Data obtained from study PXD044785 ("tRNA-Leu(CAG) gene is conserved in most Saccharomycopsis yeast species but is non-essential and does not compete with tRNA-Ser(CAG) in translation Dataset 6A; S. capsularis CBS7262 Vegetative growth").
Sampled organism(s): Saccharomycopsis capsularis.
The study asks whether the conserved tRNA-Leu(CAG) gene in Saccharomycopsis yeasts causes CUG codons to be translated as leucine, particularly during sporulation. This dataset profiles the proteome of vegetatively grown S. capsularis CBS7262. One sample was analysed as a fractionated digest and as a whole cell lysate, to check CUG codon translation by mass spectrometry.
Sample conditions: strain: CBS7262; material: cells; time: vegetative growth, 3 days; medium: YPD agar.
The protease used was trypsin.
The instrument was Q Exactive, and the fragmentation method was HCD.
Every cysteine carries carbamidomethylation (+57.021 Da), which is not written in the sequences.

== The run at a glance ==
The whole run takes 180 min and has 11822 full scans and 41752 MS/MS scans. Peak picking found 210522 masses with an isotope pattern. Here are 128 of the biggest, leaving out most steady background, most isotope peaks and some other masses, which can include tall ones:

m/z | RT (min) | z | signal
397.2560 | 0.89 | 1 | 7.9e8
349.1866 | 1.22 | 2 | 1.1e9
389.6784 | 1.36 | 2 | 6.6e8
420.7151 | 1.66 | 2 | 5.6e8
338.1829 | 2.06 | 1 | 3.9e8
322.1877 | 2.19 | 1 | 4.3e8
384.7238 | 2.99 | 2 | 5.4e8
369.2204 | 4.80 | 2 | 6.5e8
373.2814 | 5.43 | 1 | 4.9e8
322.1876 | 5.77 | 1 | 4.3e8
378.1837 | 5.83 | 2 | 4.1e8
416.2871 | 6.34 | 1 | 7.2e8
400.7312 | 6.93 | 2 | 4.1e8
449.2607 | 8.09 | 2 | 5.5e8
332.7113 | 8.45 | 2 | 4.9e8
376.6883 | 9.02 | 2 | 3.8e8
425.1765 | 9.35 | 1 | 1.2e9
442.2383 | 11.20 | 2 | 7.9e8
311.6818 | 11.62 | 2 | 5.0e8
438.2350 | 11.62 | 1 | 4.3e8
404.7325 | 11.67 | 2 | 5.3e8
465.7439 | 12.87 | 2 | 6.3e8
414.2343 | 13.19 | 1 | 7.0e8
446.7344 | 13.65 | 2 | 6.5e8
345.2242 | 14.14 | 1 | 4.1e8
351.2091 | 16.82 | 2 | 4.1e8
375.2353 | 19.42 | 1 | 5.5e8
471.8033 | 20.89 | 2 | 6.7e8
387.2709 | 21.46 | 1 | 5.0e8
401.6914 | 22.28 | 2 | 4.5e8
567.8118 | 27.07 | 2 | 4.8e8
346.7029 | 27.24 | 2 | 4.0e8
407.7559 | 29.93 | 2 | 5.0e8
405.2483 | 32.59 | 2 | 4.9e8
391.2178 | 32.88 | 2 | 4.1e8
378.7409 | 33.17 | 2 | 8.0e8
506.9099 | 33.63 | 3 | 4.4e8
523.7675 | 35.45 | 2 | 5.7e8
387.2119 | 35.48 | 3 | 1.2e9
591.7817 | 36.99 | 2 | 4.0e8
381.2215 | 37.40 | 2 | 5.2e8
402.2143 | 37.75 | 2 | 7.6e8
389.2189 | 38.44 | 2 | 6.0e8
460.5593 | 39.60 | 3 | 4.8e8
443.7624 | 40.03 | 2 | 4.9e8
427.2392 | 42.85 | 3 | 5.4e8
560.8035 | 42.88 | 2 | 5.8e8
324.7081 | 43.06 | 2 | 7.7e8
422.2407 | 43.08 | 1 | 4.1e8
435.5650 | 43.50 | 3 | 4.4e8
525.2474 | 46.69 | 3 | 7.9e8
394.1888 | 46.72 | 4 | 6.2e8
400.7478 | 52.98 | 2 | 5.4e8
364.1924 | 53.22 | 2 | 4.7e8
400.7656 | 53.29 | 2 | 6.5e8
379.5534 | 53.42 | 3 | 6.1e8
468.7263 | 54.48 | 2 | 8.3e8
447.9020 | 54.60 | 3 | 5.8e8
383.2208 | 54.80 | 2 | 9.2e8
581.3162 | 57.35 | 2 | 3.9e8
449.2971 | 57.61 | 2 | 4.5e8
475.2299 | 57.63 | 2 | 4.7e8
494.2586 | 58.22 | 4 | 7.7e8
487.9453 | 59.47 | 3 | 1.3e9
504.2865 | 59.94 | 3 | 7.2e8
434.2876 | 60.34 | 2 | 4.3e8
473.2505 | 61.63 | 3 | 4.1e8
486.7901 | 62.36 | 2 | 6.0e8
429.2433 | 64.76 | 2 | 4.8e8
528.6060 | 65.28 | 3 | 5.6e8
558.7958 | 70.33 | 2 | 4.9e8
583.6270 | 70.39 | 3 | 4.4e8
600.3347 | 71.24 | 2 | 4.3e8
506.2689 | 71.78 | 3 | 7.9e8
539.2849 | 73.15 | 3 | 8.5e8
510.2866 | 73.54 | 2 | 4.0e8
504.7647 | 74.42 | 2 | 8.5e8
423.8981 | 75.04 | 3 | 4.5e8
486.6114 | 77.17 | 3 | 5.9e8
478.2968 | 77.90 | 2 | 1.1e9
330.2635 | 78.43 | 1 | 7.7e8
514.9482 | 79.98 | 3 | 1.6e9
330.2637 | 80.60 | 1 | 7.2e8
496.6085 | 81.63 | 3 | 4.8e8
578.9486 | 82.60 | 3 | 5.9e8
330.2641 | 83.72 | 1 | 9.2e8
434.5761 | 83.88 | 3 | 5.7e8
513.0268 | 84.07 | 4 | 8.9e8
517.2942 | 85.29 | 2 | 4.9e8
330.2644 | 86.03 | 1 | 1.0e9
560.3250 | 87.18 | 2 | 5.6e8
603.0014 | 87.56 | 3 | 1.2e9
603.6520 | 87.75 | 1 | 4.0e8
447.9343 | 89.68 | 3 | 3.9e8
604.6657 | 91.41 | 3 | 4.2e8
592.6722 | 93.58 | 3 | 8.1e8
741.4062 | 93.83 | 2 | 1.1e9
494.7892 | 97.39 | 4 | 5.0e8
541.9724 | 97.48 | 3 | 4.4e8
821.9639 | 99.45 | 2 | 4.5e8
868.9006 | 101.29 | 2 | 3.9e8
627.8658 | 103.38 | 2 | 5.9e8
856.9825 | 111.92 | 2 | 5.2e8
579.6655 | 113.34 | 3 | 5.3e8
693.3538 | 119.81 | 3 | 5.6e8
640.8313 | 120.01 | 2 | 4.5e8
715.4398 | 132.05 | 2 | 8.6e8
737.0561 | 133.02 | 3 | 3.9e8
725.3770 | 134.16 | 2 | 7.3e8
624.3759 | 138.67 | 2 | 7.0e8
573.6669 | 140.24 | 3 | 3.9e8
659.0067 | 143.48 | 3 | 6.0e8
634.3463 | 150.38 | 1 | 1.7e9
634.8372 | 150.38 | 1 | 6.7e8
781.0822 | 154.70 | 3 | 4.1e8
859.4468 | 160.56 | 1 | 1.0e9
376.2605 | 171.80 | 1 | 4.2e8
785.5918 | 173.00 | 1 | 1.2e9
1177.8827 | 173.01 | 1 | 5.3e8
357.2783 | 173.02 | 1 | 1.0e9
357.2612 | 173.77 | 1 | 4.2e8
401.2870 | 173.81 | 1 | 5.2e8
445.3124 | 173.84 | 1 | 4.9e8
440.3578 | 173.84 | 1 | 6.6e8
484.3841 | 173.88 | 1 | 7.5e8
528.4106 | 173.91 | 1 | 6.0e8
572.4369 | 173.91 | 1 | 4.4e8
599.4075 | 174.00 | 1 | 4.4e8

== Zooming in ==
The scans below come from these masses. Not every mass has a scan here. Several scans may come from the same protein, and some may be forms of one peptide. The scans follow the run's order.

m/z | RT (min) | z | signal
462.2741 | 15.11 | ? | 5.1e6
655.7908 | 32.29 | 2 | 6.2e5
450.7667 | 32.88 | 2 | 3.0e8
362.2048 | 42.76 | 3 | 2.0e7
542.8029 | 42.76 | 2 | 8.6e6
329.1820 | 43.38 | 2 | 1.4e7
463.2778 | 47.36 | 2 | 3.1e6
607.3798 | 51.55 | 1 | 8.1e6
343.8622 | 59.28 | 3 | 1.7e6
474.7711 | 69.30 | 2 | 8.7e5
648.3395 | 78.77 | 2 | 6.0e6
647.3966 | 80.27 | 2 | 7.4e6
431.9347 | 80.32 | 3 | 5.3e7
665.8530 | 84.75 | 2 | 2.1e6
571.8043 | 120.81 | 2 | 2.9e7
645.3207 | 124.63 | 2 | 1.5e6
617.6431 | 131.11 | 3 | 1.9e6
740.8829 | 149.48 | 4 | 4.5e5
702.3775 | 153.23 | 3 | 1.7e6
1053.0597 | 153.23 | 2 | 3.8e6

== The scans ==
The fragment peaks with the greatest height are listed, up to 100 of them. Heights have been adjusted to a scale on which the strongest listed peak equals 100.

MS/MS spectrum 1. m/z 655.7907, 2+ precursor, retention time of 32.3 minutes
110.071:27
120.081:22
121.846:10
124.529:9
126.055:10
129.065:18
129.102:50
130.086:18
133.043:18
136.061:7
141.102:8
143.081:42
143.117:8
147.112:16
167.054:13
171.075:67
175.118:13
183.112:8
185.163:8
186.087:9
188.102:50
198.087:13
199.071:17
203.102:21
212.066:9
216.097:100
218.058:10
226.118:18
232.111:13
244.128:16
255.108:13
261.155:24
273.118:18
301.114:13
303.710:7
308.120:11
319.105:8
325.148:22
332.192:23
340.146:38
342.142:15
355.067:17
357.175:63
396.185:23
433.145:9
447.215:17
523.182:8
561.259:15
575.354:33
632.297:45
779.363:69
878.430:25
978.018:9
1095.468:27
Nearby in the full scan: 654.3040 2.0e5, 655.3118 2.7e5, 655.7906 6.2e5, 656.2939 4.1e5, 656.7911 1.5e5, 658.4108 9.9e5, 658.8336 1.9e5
Putative peptide: NTGCVFANDANK (very high)
Identified fragments: immonium F at 120.08, y1-18 at 129.10, y1-17 at 130.09, immonium C(cam) at 133.04, y1 at 147.11, internal AN at 186.09, a2 at 188.10, b2-18 at 198.09, b2-17 at 199.07, b2 at 216.10, internal GC at 218.06, y2-17 at 244.13, b3-18 at 255.11, y2 at 261.16, b3 at 273.12, internal AND at 301.11, internal TGC at 319.11, y3 at 332.19, b4 at 433.15, y4 at 447.22, y5 at 561.26, y6 at 632.30, y7 at 779.36, y8 at 878.43

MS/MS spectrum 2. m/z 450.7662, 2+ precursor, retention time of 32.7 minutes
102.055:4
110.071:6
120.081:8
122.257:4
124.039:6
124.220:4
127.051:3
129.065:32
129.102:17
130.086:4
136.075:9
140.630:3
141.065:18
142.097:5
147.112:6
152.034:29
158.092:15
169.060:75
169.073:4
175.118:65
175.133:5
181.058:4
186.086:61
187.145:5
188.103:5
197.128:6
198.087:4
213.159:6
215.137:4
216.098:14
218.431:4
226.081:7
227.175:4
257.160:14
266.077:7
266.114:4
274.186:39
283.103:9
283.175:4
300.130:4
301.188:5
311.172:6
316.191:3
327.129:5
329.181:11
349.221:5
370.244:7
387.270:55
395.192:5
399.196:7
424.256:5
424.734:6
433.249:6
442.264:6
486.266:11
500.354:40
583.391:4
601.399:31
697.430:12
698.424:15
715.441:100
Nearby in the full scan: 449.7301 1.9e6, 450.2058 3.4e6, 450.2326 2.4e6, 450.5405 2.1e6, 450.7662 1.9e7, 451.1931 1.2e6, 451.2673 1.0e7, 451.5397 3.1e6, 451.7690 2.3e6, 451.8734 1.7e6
Putative peptide: no reliable match

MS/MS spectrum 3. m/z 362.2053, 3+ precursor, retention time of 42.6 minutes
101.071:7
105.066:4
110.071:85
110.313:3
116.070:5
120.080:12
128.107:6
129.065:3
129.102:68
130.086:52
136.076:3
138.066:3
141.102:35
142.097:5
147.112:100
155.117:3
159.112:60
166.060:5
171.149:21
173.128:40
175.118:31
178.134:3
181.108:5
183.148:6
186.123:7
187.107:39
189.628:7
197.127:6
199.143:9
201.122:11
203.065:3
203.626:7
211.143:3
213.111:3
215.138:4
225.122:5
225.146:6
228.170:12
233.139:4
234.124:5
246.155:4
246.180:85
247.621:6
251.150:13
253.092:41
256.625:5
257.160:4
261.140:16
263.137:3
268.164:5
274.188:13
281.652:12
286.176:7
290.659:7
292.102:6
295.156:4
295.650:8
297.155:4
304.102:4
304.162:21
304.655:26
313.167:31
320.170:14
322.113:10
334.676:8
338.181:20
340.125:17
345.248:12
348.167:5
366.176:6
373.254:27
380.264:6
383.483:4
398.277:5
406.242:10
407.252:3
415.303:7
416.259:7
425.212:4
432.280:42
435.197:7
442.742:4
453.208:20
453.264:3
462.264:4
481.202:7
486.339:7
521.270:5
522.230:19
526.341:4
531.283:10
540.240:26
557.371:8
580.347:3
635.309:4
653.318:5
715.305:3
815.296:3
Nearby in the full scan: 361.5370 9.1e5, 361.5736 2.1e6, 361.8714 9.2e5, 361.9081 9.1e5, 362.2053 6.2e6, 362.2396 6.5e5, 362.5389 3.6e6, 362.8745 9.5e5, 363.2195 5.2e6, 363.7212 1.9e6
Putative peptide: SLHDSLSVVK (very high)
Identified fragments: immonium H at 110.07, y1-18 at 129.10, y1-17 at 130.09, y1 at 147.11, y3(2+) at 173.13, b2 at 201.12, y2-18 at 228.17, y2 at 246.18, internal SVV-18 at 268.16, internal SVV at 286.18, b3-18 at 320.17, internal HDS-18 at 322.11, b3 at 338.18, internal HDS at 340.13, y3 at 345.25, internal LHD at 366.18, a4 at 425.21, y4 at 432.28, b4-18 at 435.20, y8(2+) at 442.74, b4 at 453.21, b5-18 at 522.23, b5 at 540.24, b6-18 at 635.31, b6 at 653.32

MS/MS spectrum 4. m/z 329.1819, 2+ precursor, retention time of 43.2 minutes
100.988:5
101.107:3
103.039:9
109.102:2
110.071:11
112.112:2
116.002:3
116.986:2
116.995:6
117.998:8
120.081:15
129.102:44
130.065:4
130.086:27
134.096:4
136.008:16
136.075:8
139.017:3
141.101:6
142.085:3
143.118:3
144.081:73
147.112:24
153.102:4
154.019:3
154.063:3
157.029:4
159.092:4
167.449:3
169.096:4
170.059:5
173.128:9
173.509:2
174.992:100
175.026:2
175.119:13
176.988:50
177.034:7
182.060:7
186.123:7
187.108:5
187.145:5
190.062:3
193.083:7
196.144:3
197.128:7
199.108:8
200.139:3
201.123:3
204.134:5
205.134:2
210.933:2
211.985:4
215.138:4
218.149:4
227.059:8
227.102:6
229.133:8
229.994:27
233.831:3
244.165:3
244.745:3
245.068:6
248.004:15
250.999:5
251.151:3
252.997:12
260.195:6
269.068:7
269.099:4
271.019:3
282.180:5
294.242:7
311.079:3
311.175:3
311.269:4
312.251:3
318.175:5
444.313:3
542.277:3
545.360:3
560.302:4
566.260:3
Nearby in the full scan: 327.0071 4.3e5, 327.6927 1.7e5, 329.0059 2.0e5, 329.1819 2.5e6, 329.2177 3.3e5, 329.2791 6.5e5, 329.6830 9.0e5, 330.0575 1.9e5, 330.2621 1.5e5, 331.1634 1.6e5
Putative peptide: unknown

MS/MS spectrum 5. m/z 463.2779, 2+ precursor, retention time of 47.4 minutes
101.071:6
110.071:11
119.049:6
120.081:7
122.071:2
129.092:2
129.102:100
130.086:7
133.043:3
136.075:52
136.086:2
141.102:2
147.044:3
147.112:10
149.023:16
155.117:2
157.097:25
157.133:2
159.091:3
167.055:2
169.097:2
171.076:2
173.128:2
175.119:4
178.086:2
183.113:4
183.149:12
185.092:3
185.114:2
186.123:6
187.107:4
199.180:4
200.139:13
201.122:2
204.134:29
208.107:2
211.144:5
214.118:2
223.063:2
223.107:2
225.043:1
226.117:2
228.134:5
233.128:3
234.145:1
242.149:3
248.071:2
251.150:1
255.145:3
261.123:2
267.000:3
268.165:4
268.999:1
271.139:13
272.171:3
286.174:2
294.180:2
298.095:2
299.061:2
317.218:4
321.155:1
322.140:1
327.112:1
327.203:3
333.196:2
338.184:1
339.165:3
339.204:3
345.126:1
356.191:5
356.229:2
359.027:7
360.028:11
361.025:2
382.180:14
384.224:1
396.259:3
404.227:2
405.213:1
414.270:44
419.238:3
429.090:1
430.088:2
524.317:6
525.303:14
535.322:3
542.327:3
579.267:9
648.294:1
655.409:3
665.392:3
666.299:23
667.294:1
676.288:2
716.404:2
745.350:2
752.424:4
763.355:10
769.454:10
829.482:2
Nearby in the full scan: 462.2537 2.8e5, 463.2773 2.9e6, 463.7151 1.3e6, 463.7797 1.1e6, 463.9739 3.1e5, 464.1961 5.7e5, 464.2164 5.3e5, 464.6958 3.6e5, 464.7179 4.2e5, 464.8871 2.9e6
Putative peptide: GVNLQPIGK (very high)
Identified fragments: immonium Q at 101.07, a2 at 129.10, y1-17 at 130.09, y1 at 147.11, b2 at 157.10, internal PI-28 at 183.15, y2-18 at 186.12, y2-17 at 187.11, internal NL-28 at 200.14, y2 at 204.13, internal PI at 211.14, internal VN at 214.12, internal QP at 226.12, internal NL at 228.13, internal LQ at 242.15, internal PIG at 268.17, b3 at 271.14, y3 at 317.22, internal VNL at 327.20, internal LQP at 339.20, internal NLQ at 356.19, a4 at 356.23, b4 at 384.22, y4-18 at 396.26, y4 at 414.27, y5-17 at 525.30, y5 at 542.33, y6 at 655.41, y7-17 at 752.42, y7 at 769.45

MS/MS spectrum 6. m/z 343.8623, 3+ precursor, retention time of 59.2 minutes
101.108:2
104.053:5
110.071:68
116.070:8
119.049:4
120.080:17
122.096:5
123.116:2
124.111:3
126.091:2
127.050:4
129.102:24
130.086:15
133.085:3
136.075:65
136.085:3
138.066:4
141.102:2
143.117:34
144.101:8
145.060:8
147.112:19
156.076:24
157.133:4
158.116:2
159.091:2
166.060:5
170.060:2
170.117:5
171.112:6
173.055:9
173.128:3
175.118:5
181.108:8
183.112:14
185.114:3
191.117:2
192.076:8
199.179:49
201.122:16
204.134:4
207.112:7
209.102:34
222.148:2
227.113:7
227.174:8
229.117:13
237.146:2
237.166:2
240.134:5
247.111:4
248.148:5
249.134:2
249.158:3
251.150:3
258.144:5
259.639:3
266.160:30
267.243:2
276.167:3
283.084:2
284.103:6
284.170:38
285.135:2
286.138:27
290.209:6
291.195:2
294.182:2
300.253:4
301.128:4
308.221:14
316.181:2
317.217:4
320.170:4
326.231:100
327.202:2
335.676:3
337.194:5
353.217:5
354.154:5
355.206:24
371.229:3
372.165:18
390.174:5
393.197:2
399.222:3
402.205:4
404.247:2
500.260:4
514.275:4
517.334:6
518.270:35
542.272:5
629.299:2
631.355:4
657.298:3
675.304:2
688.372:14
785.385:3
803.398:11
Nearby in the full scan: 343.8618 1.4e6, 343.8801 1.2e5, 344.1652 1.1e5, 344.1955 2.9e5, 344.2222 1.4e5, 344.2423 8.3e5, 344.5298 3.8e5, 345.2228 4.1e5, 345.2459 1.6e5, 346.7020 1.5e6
Putative peptide: LLDGLFSHK (very high)
Identified fragments: immonium K at 101.11, immonium H at 110.07, immonium F at 120.08, y1-18 at 129.10, y1-17 at 130.09, y1 at 147.11, a2 at 199.18, b2 at 227.17, y4(2+) at 259.64, y2-18 at 266.16, y2 at 284.17, internal LDG at 286.14, y5(2+) at 316.18, internal FSH-18 at 354.15, a4 at 371.23, internal FSH at 372.17, y7-18(2+) at 393.20, b4 at 399.22, y7(2+) at 402.21, y4-18 at 500.26, y4 at 518.27, y5 at 631.36, y6 at 688.37, y7-18 at 785.39, y7 at 803.40

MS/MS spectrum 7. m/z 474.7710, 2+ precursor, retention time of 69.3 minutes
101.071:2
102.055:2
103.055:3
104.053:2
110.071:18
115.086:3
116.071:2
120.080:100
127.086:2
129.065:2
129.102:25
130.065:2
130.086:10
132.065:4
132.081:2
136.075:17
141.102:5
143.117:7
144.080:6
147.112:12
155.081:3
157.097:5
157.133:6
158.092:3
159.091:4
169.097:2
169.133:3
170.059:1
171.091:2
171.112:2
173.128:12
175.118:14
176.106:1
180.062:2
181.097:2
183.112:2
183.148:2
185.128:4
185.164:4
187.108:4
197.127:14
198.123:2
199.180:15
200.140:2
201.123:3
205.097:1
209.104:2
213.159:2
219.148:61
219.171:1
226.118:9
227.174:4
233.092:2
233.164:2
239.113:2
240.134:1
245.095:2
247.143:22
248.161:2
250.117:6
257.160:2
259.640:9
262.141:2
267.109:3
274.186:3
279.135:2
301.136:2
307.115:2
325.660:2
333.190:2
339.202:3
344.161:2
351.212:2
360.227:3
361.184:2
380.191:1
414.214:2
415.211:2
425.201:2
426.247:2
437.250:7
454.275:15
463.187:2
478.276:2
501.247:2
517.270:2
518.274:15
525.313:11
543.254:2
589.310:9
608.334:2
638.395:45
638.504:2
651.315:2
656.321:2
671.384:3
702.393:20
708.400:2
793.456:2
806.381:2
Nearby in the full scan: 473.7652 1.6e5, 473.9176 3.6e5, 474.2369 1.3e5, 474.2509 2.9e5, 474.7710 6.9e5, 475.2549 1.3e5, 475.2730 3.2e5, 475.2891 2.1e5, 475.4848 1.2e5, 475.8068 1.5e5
Putative peptide: FVLAPM(+15.99)VR (low)
Identified fragments: immonium M at 104.05, immonium F at 120.08, internal AP-28 at 141.10, internal LA-28 at 157.13, y1-17 at 158.09, internal AP at 169.10, y1 at 175.12, internal LA at 185.13, internal VL-28 at 185.16, internal VL at 213.16, a2 at 219.15, internal PM(+15.99) at 245.10, b2 at 247.14, y2-17 at 257.16, y4(2+) at 259.64, y2 at 274.19, internal PM(+15.99)V at 344.16, b3 at 360.23, y4-64 at 454.28, y4-17 at 501.25, y4 at 518.27, y5-64 at 525.31, y5 at 589.31, y6-64 at 638.40, y6 at 702.39

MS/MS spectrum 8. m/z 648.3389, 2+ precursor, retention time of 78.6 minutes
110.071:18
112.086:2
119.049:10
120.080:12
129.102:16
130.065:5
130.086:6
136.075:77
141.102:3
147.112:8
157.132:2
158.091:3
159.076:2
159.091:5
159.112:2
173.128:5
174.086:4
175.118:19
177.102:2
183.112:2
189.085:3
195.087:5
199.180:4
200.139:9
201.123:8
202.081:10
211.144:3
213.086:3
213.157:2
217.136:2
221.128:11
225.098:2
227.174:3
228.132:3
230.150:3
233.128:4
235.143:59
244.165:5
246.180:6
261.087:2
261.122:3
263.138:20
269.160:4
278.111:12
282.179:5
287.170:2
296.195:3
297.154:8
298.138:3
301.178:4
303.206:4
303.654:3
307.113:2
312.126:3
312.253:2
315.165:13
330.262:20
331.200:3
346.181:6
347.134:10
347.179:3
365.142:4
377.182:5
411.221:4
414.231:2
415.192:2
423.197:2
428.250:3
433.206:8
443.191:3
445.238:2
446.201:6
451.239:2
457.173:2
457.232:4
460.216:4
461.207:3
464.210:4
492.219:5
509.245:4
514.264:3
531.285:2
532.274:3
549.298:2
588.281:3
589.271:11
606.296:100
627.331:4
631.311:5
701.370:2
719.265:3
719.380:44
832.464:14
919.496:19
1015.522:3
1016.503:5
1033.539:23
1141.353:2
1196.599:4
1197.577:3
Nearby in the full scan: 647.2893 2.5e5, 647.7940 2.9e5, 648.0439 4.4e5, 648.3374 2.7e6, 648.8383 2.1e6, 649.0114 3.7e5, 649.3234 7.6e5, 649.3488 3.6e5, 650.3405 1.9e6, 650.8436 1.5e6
Putative peptide: VYNSLLPYGNR (very high)
Identified fragments: immonium R-17 at 112.09, immonium Y at 136.08, y1-17 at 158.09, internal SL-28 at 173.13, internal NS-28 at 174.09, y1 at 175.12, internal SL-18 at 183.11, internal LL-28 at 199.18, internal SL at 201.12, internal NS at 202.08, internal LP at 211.14, internal LL at 227.17, internal PY-28 at 233.13, a2 at 235.14, internal PY at 261.12, b2 at 263.14, internal YN at 278.11, internal NSL-18 at 297.15, y5(2+) at 303.65, internal NSL at 315.17, y3 at 346.18, internal YNS-18 at 347.13, internal YNS at 365.14, b3 at 377.18, internal NSLL at 428.25, b4-18 at 446.20, b4 at 464.21, y4-17 at 492.22, y4 at 509.25, y5-17 at 589.27, y5 at 606.30, y6 at 719.38, y7 at 832.46, y8 at 919.50, y9-18 at 1015.52, y9-17 at 1016.50, y9 at 1033.54, y10 at 1196.60

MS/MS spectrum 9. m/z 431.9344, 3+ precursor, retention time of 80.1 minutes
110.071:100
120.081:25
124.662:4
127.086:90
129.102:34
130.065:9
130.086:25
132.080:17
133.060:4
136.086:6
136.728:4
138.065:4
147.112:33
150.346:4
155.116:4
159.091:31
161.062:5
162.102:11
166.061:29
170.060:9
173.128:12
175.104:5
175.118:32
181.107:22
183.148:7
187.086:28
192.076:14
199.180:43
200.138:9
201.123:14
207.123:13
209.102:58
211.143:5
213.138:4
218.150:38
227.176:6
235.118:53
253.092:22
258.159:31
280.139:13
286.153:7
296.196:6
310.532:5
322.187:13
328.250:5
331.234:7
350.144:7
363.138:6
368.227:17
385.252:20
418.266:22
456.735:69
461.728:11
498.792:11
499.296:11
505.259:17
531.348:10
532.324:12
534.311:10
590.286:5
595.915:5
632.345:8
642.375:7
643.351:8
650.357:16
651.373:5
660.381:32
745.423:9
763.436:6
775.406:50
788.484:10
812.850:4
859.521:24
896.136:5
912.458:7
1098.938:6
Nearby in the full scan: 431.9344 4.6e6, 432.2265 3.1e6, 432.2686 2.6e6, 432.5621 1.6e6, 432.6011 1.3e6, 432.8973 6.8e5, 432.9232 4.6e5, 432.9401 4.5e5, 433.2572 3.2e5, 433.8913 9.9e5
Putative peptide: LIAHAGSLLSLAK (very high)
Identified fragments: immonium H at 110.07, y1-18 at 129.10, y1-17 at 130.09, y1 at 147.11, a2 at 199.18, y2-18 at 200.14, y2-17 at 201.12, y2 at 218.15, b2 at 227.18, internal AHA at 280.14, internal IAH at 322.19, y3 at 331.23, y4 at 418.27, y10(2+) at 498.79, y10(2+) iso1 at 499.30, y5 at 531.35, y11(2+) at 534.31, b7-18 at 632.35, b7 at 650.36, b8-18 at 745.42, b8 at 763.44, y8 at 788.48, y9 at 859.52

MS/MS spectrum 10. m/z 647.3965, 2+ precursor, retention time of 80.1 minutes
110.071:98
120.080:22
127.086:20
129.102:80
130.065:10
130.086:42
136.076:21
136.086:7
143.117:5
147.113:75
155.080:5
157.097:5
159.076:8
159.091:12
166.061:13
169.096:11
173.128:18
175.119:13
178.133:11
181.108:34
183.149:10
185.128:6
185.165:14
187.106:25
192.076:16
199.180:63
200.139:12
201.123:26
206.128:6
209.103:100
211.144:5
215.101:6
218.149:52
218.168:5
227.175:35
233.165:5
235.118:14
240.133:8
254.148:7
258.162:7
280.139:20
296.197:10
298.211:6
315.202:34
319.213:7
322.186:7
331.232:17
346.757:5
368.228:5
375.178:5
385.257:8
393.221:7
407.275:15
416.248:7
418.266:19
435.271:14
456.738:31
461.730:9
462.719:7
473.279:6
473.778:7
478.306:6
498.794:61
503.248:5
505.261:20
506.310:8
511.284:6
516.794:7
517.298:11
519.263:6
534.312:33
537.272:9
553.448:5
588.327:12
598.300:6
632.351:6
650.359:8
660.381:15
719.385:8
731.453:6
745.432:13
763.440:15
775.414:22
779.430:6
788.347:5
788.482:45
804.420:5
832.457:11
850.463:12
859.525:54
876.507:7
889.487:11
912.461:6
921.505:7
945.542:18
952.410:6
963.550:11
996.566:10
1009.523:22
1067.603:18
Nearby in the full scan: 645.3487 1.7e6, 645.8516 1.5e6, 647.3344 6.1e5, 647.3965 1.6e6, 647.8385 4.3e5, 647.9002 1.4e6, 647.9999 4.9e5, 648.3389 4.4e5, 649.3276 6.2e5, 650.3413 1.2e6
The same neutral mass as scan 9, in a different charge state and at about the same time. The peaks in common include scan 9's y1, y2, y3, y4, y8, y9, y10(2+) and y11(2+).
Putative peptide: LIAHAGSLLSLAK (very high)
Identified fragments: immonium H at 110.07, y1-18 at 129.10, y1-17 at 130.09, y1 at 147.11, internal AH-28 at 181.11, internal IA at 185.13, a2 at 199.18, y2-18 at 200.14, y2-17 at 201.12, internal AH at 209.10, y2 at 218.15, b2 at 227.18, internal AHA at 280.14, b3 at 298.21, internal IAH at 322.19, y3 at 331.23, internal IAHA at 393.22, a4 at 407.28, y4 at 418.27, b4 at 435.27, b10-18(2+) at 473.28, b10-18(2+) iso1 at 473.78, y10(2+) at 498.79, b5 at 506.31, y11(2+) at 534.31, b7-18 at 632.35, b7 at 650.36, y7 at 731.45, b8-18 at 745.43, b8 at 763.44, y8 at 788.48, y9 at 859.53, b10-18 at 945.54, b10 at 963.55, y10 at 996.57, y11 at 1067.60

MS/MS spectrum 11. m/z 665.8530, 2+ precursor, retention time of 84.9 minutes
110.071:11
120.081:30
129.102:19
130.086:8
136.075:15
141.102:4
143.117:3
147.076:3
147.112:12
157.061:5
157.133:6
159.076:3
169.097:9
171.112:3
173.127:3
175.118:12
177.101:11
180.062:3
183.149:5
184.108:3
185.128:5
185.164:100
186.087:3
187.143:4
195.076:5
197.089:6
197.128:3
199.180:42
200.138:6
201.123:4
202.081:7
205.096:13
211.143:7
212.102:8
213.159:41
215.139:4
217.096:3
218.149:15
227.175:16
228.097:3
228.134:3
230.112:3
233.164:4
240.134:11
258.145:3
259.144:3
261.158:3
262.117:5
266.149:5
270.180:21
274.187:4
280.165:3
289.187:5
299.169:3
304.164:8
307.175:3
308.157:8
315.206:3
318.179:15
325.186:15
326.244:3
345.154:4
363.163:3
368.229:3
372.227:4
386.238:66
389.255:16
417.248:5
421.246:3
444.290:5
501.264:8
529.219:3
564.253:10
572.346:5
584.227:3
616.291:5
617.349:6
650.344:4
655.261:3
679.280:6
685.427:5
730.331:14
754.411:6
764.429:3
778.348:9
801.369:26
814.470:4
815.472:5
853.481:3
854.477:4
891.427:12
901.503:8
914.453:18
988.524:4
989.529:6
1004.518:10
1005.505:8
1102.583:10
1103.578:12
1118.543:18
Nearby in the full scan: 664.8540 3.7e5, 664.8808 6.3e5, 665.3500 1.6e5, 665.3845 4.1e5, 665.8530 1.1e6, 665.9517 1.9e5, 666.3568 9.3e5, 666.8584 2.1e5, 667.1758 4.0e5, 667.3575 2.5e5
Putative peptide: not identified

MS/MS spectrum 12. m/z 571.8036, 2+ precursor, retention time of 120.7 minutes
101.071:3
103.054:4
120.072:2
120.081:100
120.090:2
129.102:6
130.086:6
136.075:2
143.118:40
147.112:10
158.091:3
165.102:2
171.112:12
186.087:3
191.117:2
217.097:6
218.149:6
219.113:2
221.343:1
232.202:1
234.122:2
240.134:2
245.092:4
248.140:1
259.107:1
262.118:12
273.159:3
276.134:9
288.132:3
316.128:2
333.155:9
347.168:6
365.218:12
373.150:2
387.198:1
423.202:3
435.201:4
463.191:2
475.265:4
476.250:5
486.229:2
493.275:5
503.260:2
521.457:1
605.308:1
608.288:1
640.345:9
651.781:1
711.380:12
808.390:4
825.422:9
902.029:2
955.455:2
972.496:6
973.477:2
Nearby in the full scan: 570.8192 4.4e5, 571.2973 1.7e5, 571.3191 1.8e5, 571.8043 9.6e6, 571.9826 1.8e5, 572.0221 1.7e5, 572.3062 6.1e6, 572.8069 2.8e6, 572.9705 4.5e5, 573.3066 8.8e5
Putative peptide: GLFNAFQFAK (very high)
Identified fragments: immonium Q at 101.07, immonium F at 120.08, y1-18 at 129.10, y1-17 at 130.09, a2 at 143.12, y1 at 147.11, internal NA-28 at 158.09, b2 at 171.11, internal NA at 186.09, internal AF-28 at 191.12, y2 at 218.15, internal AF at 219.11, internal FN-28 at 234.12, internal FQ-28 at 248.14, internal FN at 262.12, internal FQ at 276.13, internal FNA at 333.16, internal AFQ at 347.17, y3 at 365.22, internal FQF at 423.20, y4-18 at 475.27, y4-17 at 476.25, b5-17 at 486.23, y4 at 493.28, b5 at 503.26, y5 at 640.35, y6 at 711.38, y7-17 at 808.39, y7 at 825.42, y8 at 972.50

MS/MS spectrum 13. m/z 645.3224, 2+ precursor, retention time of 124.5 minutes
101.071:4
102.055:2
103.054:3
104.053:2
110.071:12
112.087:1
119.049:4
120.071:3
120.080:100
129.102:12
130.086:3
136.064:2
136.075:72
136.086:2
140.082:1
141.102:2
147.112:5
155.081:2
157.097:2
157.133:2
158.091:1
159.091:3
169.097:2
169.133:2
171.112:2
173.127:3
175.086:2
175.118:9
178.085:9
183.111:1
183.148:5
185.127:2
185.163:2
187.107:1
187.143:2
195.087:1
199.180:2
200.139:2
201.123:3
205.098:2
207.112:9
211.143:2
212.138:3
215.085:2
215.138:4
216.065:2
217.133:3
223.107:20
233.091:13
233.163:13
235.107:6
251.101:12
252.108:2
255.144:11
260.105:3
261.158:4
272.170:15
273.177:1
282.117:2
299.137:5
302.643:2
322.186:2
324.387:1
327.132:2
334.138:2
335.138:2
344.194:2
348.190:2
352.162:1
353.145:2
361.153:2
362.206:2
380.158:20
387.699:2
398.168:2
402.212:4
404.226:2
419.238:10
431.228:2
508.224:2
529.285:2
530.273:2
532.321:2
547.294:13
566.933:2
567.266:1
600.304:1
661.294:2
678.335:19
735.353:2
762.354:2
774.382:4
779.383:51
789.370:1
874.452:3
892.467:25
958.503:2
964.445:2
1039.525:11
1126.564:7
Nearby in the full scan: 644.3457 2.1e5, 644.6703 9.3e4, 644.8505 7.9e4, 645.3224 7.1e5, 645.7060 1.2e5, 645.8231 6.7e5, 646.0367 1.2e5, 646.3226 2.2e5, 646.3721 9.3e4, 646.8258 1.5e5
Putative peptide: YSFLTMQFPR (very high)
Identified fragments: immonium Q at 101.07, immonium M at 104.05, immonium R-17 at 112.09, immonium F at 120.08, immonium Y at 136.08, y1-17 at 158.09, y1 at 175.12, internal LT-28 at 187.14, internal SF-28 at 207.11, internal LT at 215.14, a2 at 223.11, b2-18 at 233.09, internal FL-28 at 233.16, internal SF at 235.11, b2 at 251.10, y2-17 at 255.14, internal MQ at 260.11, internal FL at 261.16, y2 at 272.17, internal FLT-18 at 344.19, internal SFL at 348.19, internal TMQ at 361.15, internal FLT at 362.21, b3-18 at 380.16, b3 at 398.17, y3-17 at 402.21, y3 at 419.24, y4-18 at 529.29, y4-17 at 530.27, y4 at 547.29, y5 at 678.34, y6-17 at 762.35, y6 at 779.38, y7-18 at 874.45, y7 at 892.47, y8 at 1039.53, y9 at 1126.56

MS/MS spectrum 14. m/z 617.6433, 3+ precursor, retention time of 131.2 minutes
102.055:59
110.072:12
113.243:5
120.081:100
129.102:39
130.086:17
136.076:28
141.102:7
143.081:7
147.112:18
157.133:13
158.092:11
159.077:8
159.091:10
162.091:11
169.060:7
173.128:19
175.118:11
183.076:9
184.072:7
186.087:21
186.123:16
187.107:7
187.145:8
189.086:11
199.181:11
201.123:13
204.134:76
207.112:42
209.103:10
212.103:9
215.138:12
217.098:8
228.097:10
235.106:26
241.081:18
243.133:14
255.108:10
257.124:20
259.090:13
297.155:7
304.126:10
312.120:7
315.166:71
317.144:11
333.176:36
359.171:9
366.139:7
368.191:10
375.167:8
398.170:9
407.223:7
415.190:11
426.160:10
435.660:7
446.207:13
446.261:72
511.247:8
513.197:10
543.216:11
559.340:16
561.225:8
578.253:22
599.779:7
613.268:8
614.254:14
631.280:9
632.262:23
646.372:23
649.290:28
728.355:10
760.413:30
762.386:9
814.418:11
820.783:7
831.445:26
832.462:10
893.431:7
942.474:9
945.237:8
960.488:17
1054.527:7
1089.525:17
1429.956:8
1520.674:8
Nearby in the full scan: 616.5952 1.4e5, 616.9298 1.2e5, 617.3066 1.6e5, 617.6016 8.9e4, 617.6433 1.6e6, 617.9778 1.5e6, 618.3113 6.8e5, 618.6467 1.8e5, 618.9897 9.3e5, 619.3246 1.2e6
Putative peptide: unassigned

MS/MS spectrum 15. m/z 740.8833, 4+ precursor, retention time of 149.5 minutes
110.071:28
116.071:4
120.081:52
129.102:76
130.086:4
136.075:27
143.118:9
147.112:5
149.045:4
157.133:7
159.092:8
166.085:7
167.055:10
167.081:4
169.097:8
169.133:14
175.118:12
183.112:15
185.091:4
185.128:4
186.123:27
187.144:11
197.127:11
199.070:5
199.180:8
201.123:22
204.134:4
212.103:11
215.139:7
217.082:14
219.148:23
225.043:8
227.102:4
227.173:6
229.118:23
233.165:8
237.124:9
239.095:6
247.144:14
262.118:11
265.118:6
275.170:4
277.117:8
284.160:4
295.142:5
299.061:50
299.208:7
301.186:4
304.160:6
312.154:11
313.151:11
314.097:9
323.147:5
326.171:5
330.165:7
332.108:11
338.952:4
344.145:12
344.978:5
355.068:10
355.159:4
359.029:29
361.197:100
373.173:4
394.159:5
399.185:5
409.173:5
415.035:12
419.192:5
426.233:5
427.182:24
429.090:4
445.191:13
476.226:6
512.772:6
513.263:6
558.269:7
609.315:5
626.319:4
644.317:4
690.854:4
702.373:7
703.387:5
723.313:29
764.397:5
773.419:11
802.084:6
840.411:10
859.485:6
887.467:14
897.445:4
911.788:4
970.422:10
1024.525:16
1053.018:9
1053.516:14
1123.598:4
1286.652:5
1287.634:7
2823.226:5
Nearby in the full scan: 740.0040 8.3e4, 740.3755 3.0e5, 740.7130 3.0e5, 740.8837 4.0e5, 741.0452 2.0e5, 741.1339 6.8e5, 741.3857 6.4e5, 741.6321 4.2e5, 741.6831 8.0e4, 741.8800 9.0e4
Putative peptide: LEDTIIGKPN(+0.98)VLTYDYVHNALIDWR isolated at M+1 (moderate) or LEDTIIGKPNVLTYDYVHNALIDWR isolated at M+2 (very low)
The 1 Da shift has two readings: isotope or deamidation.
Identified fragments for the first candidate: immonium H at 110.07, immonium Y at 136.08, immonium W at 159.09, y1 at 175.12, a2 at 215.14, internal IGK at 299.21, internal PN(+0.98)V at 312.15, internal HNA at 323.15, a3 at 330.17, y2 at 361.20, y3 at 476.23, y8(2+) at 512.77, y6 at 773.42, y7 at 887.47, y8 at 1024.53, y9 at 1123.60, y10 at 1286.65

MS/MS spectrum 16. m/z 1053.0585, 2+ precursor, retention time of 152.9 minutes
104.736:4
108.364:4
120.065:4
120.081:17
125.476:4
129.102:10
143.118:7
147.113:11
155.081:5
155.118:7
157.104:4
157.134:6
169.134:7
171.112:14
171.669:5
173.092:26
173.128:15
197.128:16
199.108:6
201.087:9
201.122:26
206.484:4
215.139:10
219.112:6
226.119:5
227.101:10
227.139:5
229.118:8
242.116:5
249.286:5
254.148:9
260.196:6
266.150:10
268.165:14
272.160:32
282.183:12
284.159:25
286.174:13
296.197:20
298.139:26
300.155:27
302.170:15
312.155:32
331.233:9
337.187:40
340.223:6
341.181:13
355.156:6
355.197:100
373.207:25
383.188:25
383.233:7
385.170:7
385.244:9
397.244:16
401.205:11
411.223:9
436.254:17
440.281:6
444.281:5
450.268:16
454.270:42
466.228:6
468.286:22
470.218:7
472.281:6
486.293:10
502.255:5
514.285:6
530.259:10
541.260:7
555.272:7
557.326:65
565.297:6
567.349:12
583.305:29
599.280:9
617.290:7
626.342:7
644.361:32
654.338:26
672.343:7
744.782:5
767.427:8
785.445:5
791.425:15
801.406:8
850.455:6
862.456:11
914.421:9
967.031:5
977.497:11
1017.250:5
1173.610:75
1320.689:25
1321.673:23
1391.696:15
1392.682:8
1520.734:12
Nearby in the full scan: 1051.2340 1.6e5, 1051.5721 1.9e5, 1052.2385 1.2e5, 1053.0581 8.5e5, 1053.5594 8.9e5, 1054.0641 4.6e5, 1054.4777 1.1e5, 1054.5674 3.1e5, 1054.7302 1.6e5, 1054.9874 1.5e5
Putative peptide: LSITAVEAFPVDAFSPEAIK (very high)
Identified fragments: immonium F at 120.08, y1-18 at 129.10, y1 at 147.11, a2 at 173.13, b2 at 201.12, internal TAV-18 at 254.15, y2 at 260.20, internal ITA-18 at 268.17, internal TAV at 272.16, internal SIT-18 at 284.16, internal ITA at 286.17, b3-18 at 296.20, internal PEA at 298.14, internal AVE at 300.16, internal SIT at 302.17, internal PVD at 312.16, y3 at 331.23, internal SITA at 373.21, internal PVDA at 383.19, internal SPEA at 385.17, internal ITAV at 385.24, b4-18 at 397.24, internal TAVE at 401.21, internal PEAI at 411.22, b5-18 at 468.29, b5 at 486.29, internal PVDAF at 530.26, y5 at 557.33, b6-18 at 567.35, internal PVDAFS at 617.29, y6-18 at 626.34, y6 at 644.36, b8-18 at 767.43, b8 at 785.45, y7 at 791.43, y15-18(2+) at 801.41, y8 at 862.46, y9 at 977.50, y11 at 1173.61, y12 at 1320.69, y13 at 1391.70, y14 at 1520.73

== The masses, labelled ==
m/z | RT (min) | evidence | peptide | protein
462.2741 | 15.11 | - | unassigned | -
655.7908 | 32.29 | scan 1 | NTGCVFANDANK | Nucleolar protein 2 (A0AAV5QTS0)
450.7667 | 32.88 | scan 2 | unassigned | -
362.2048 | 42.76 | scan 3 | SLHDSLSVVK | T-complex protein 1 subunit alpha (A0AAV5QFC7)
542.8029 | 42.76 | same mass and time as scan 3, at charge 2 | SLHDSLSVVK | T-complex protein 1 subunit alpha (A0AAV5QFC7)
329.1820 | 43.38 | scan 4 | unassigned | -
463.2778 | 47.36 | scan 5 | GVNLQPIGK | Nucleolar protein 2 (A0AAV5QTS0)
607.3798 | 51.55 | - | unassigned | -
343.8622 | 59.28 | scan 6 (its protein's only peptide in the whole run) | LLDGLFSHK | Mitochondrial aspartate-glutamate transporter AGC1 (A0AAV5QIP7) (rests on one peptide)
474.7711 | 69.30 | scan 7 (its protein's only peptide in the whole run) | FVLAPM(+15.99)VR (uncertain) | tRNA-dihydrouridine synthase (A0AAV5QN56), if the peptide is right (rests on one peptide)
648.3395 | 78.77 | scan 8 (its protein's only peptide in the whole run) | VYNSLLPYGNR | Methylenetetrahydrofolate dehydrogenase [NAD(+)] (A0AAV5QGL1) (rests on one peptide)
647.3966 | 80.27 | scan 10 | LIAHAGSLLSLAK | Nucleolar protein 58 (A0AAV5QSQ8)
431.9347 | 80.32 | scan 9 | LIAHAGSLLSLAK | Nucleolar protein 58 (A0AAV5QSQ8)
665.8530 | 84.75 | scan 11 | unassigned | -
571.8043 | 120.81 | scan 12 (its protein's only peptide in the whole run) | GLFNAFQFAK | Coatomer subunit zeta (A0AAV5QU86) (rests on one peptide)
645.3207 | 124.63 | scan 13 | YSFLTMQFPR | FACT complex subunit POB3 (A0AAV5QN35)
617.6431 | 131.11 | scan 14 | unassigned | -
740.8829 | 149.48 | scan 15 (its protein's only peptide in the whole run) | LEDTIIGKPN(+0.98)VLTYDYVHNALIDWR isolated at M+1 (uncertain) | HAD-superfamily hydrolase (A0AAV5QS79) (rests on one peptide)
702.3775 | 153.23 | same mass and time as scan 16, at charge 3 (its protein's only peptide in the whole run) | LSITAVEAFPVDAFSPEAIK | ATP synthase subunit delta, mitochondrial (A0AAV5QQP6) (rests on one peptide)
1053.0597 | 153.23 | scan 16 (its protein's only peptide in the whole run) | LSITAVEAFPVDAFSPEAIK | ATP synthase subunit delta, mitochondrial (A0AAV5QQP6) (rests on one peptide)

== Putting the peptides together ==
- Scans 1 and 5: 2 peptides of Nucleolar protein 2 (DASC09_056310, A0AAV5QTS0, Saccharomycopsis crataegensis). These scans cover residues 325-333 and 401-412 of its 645 residues.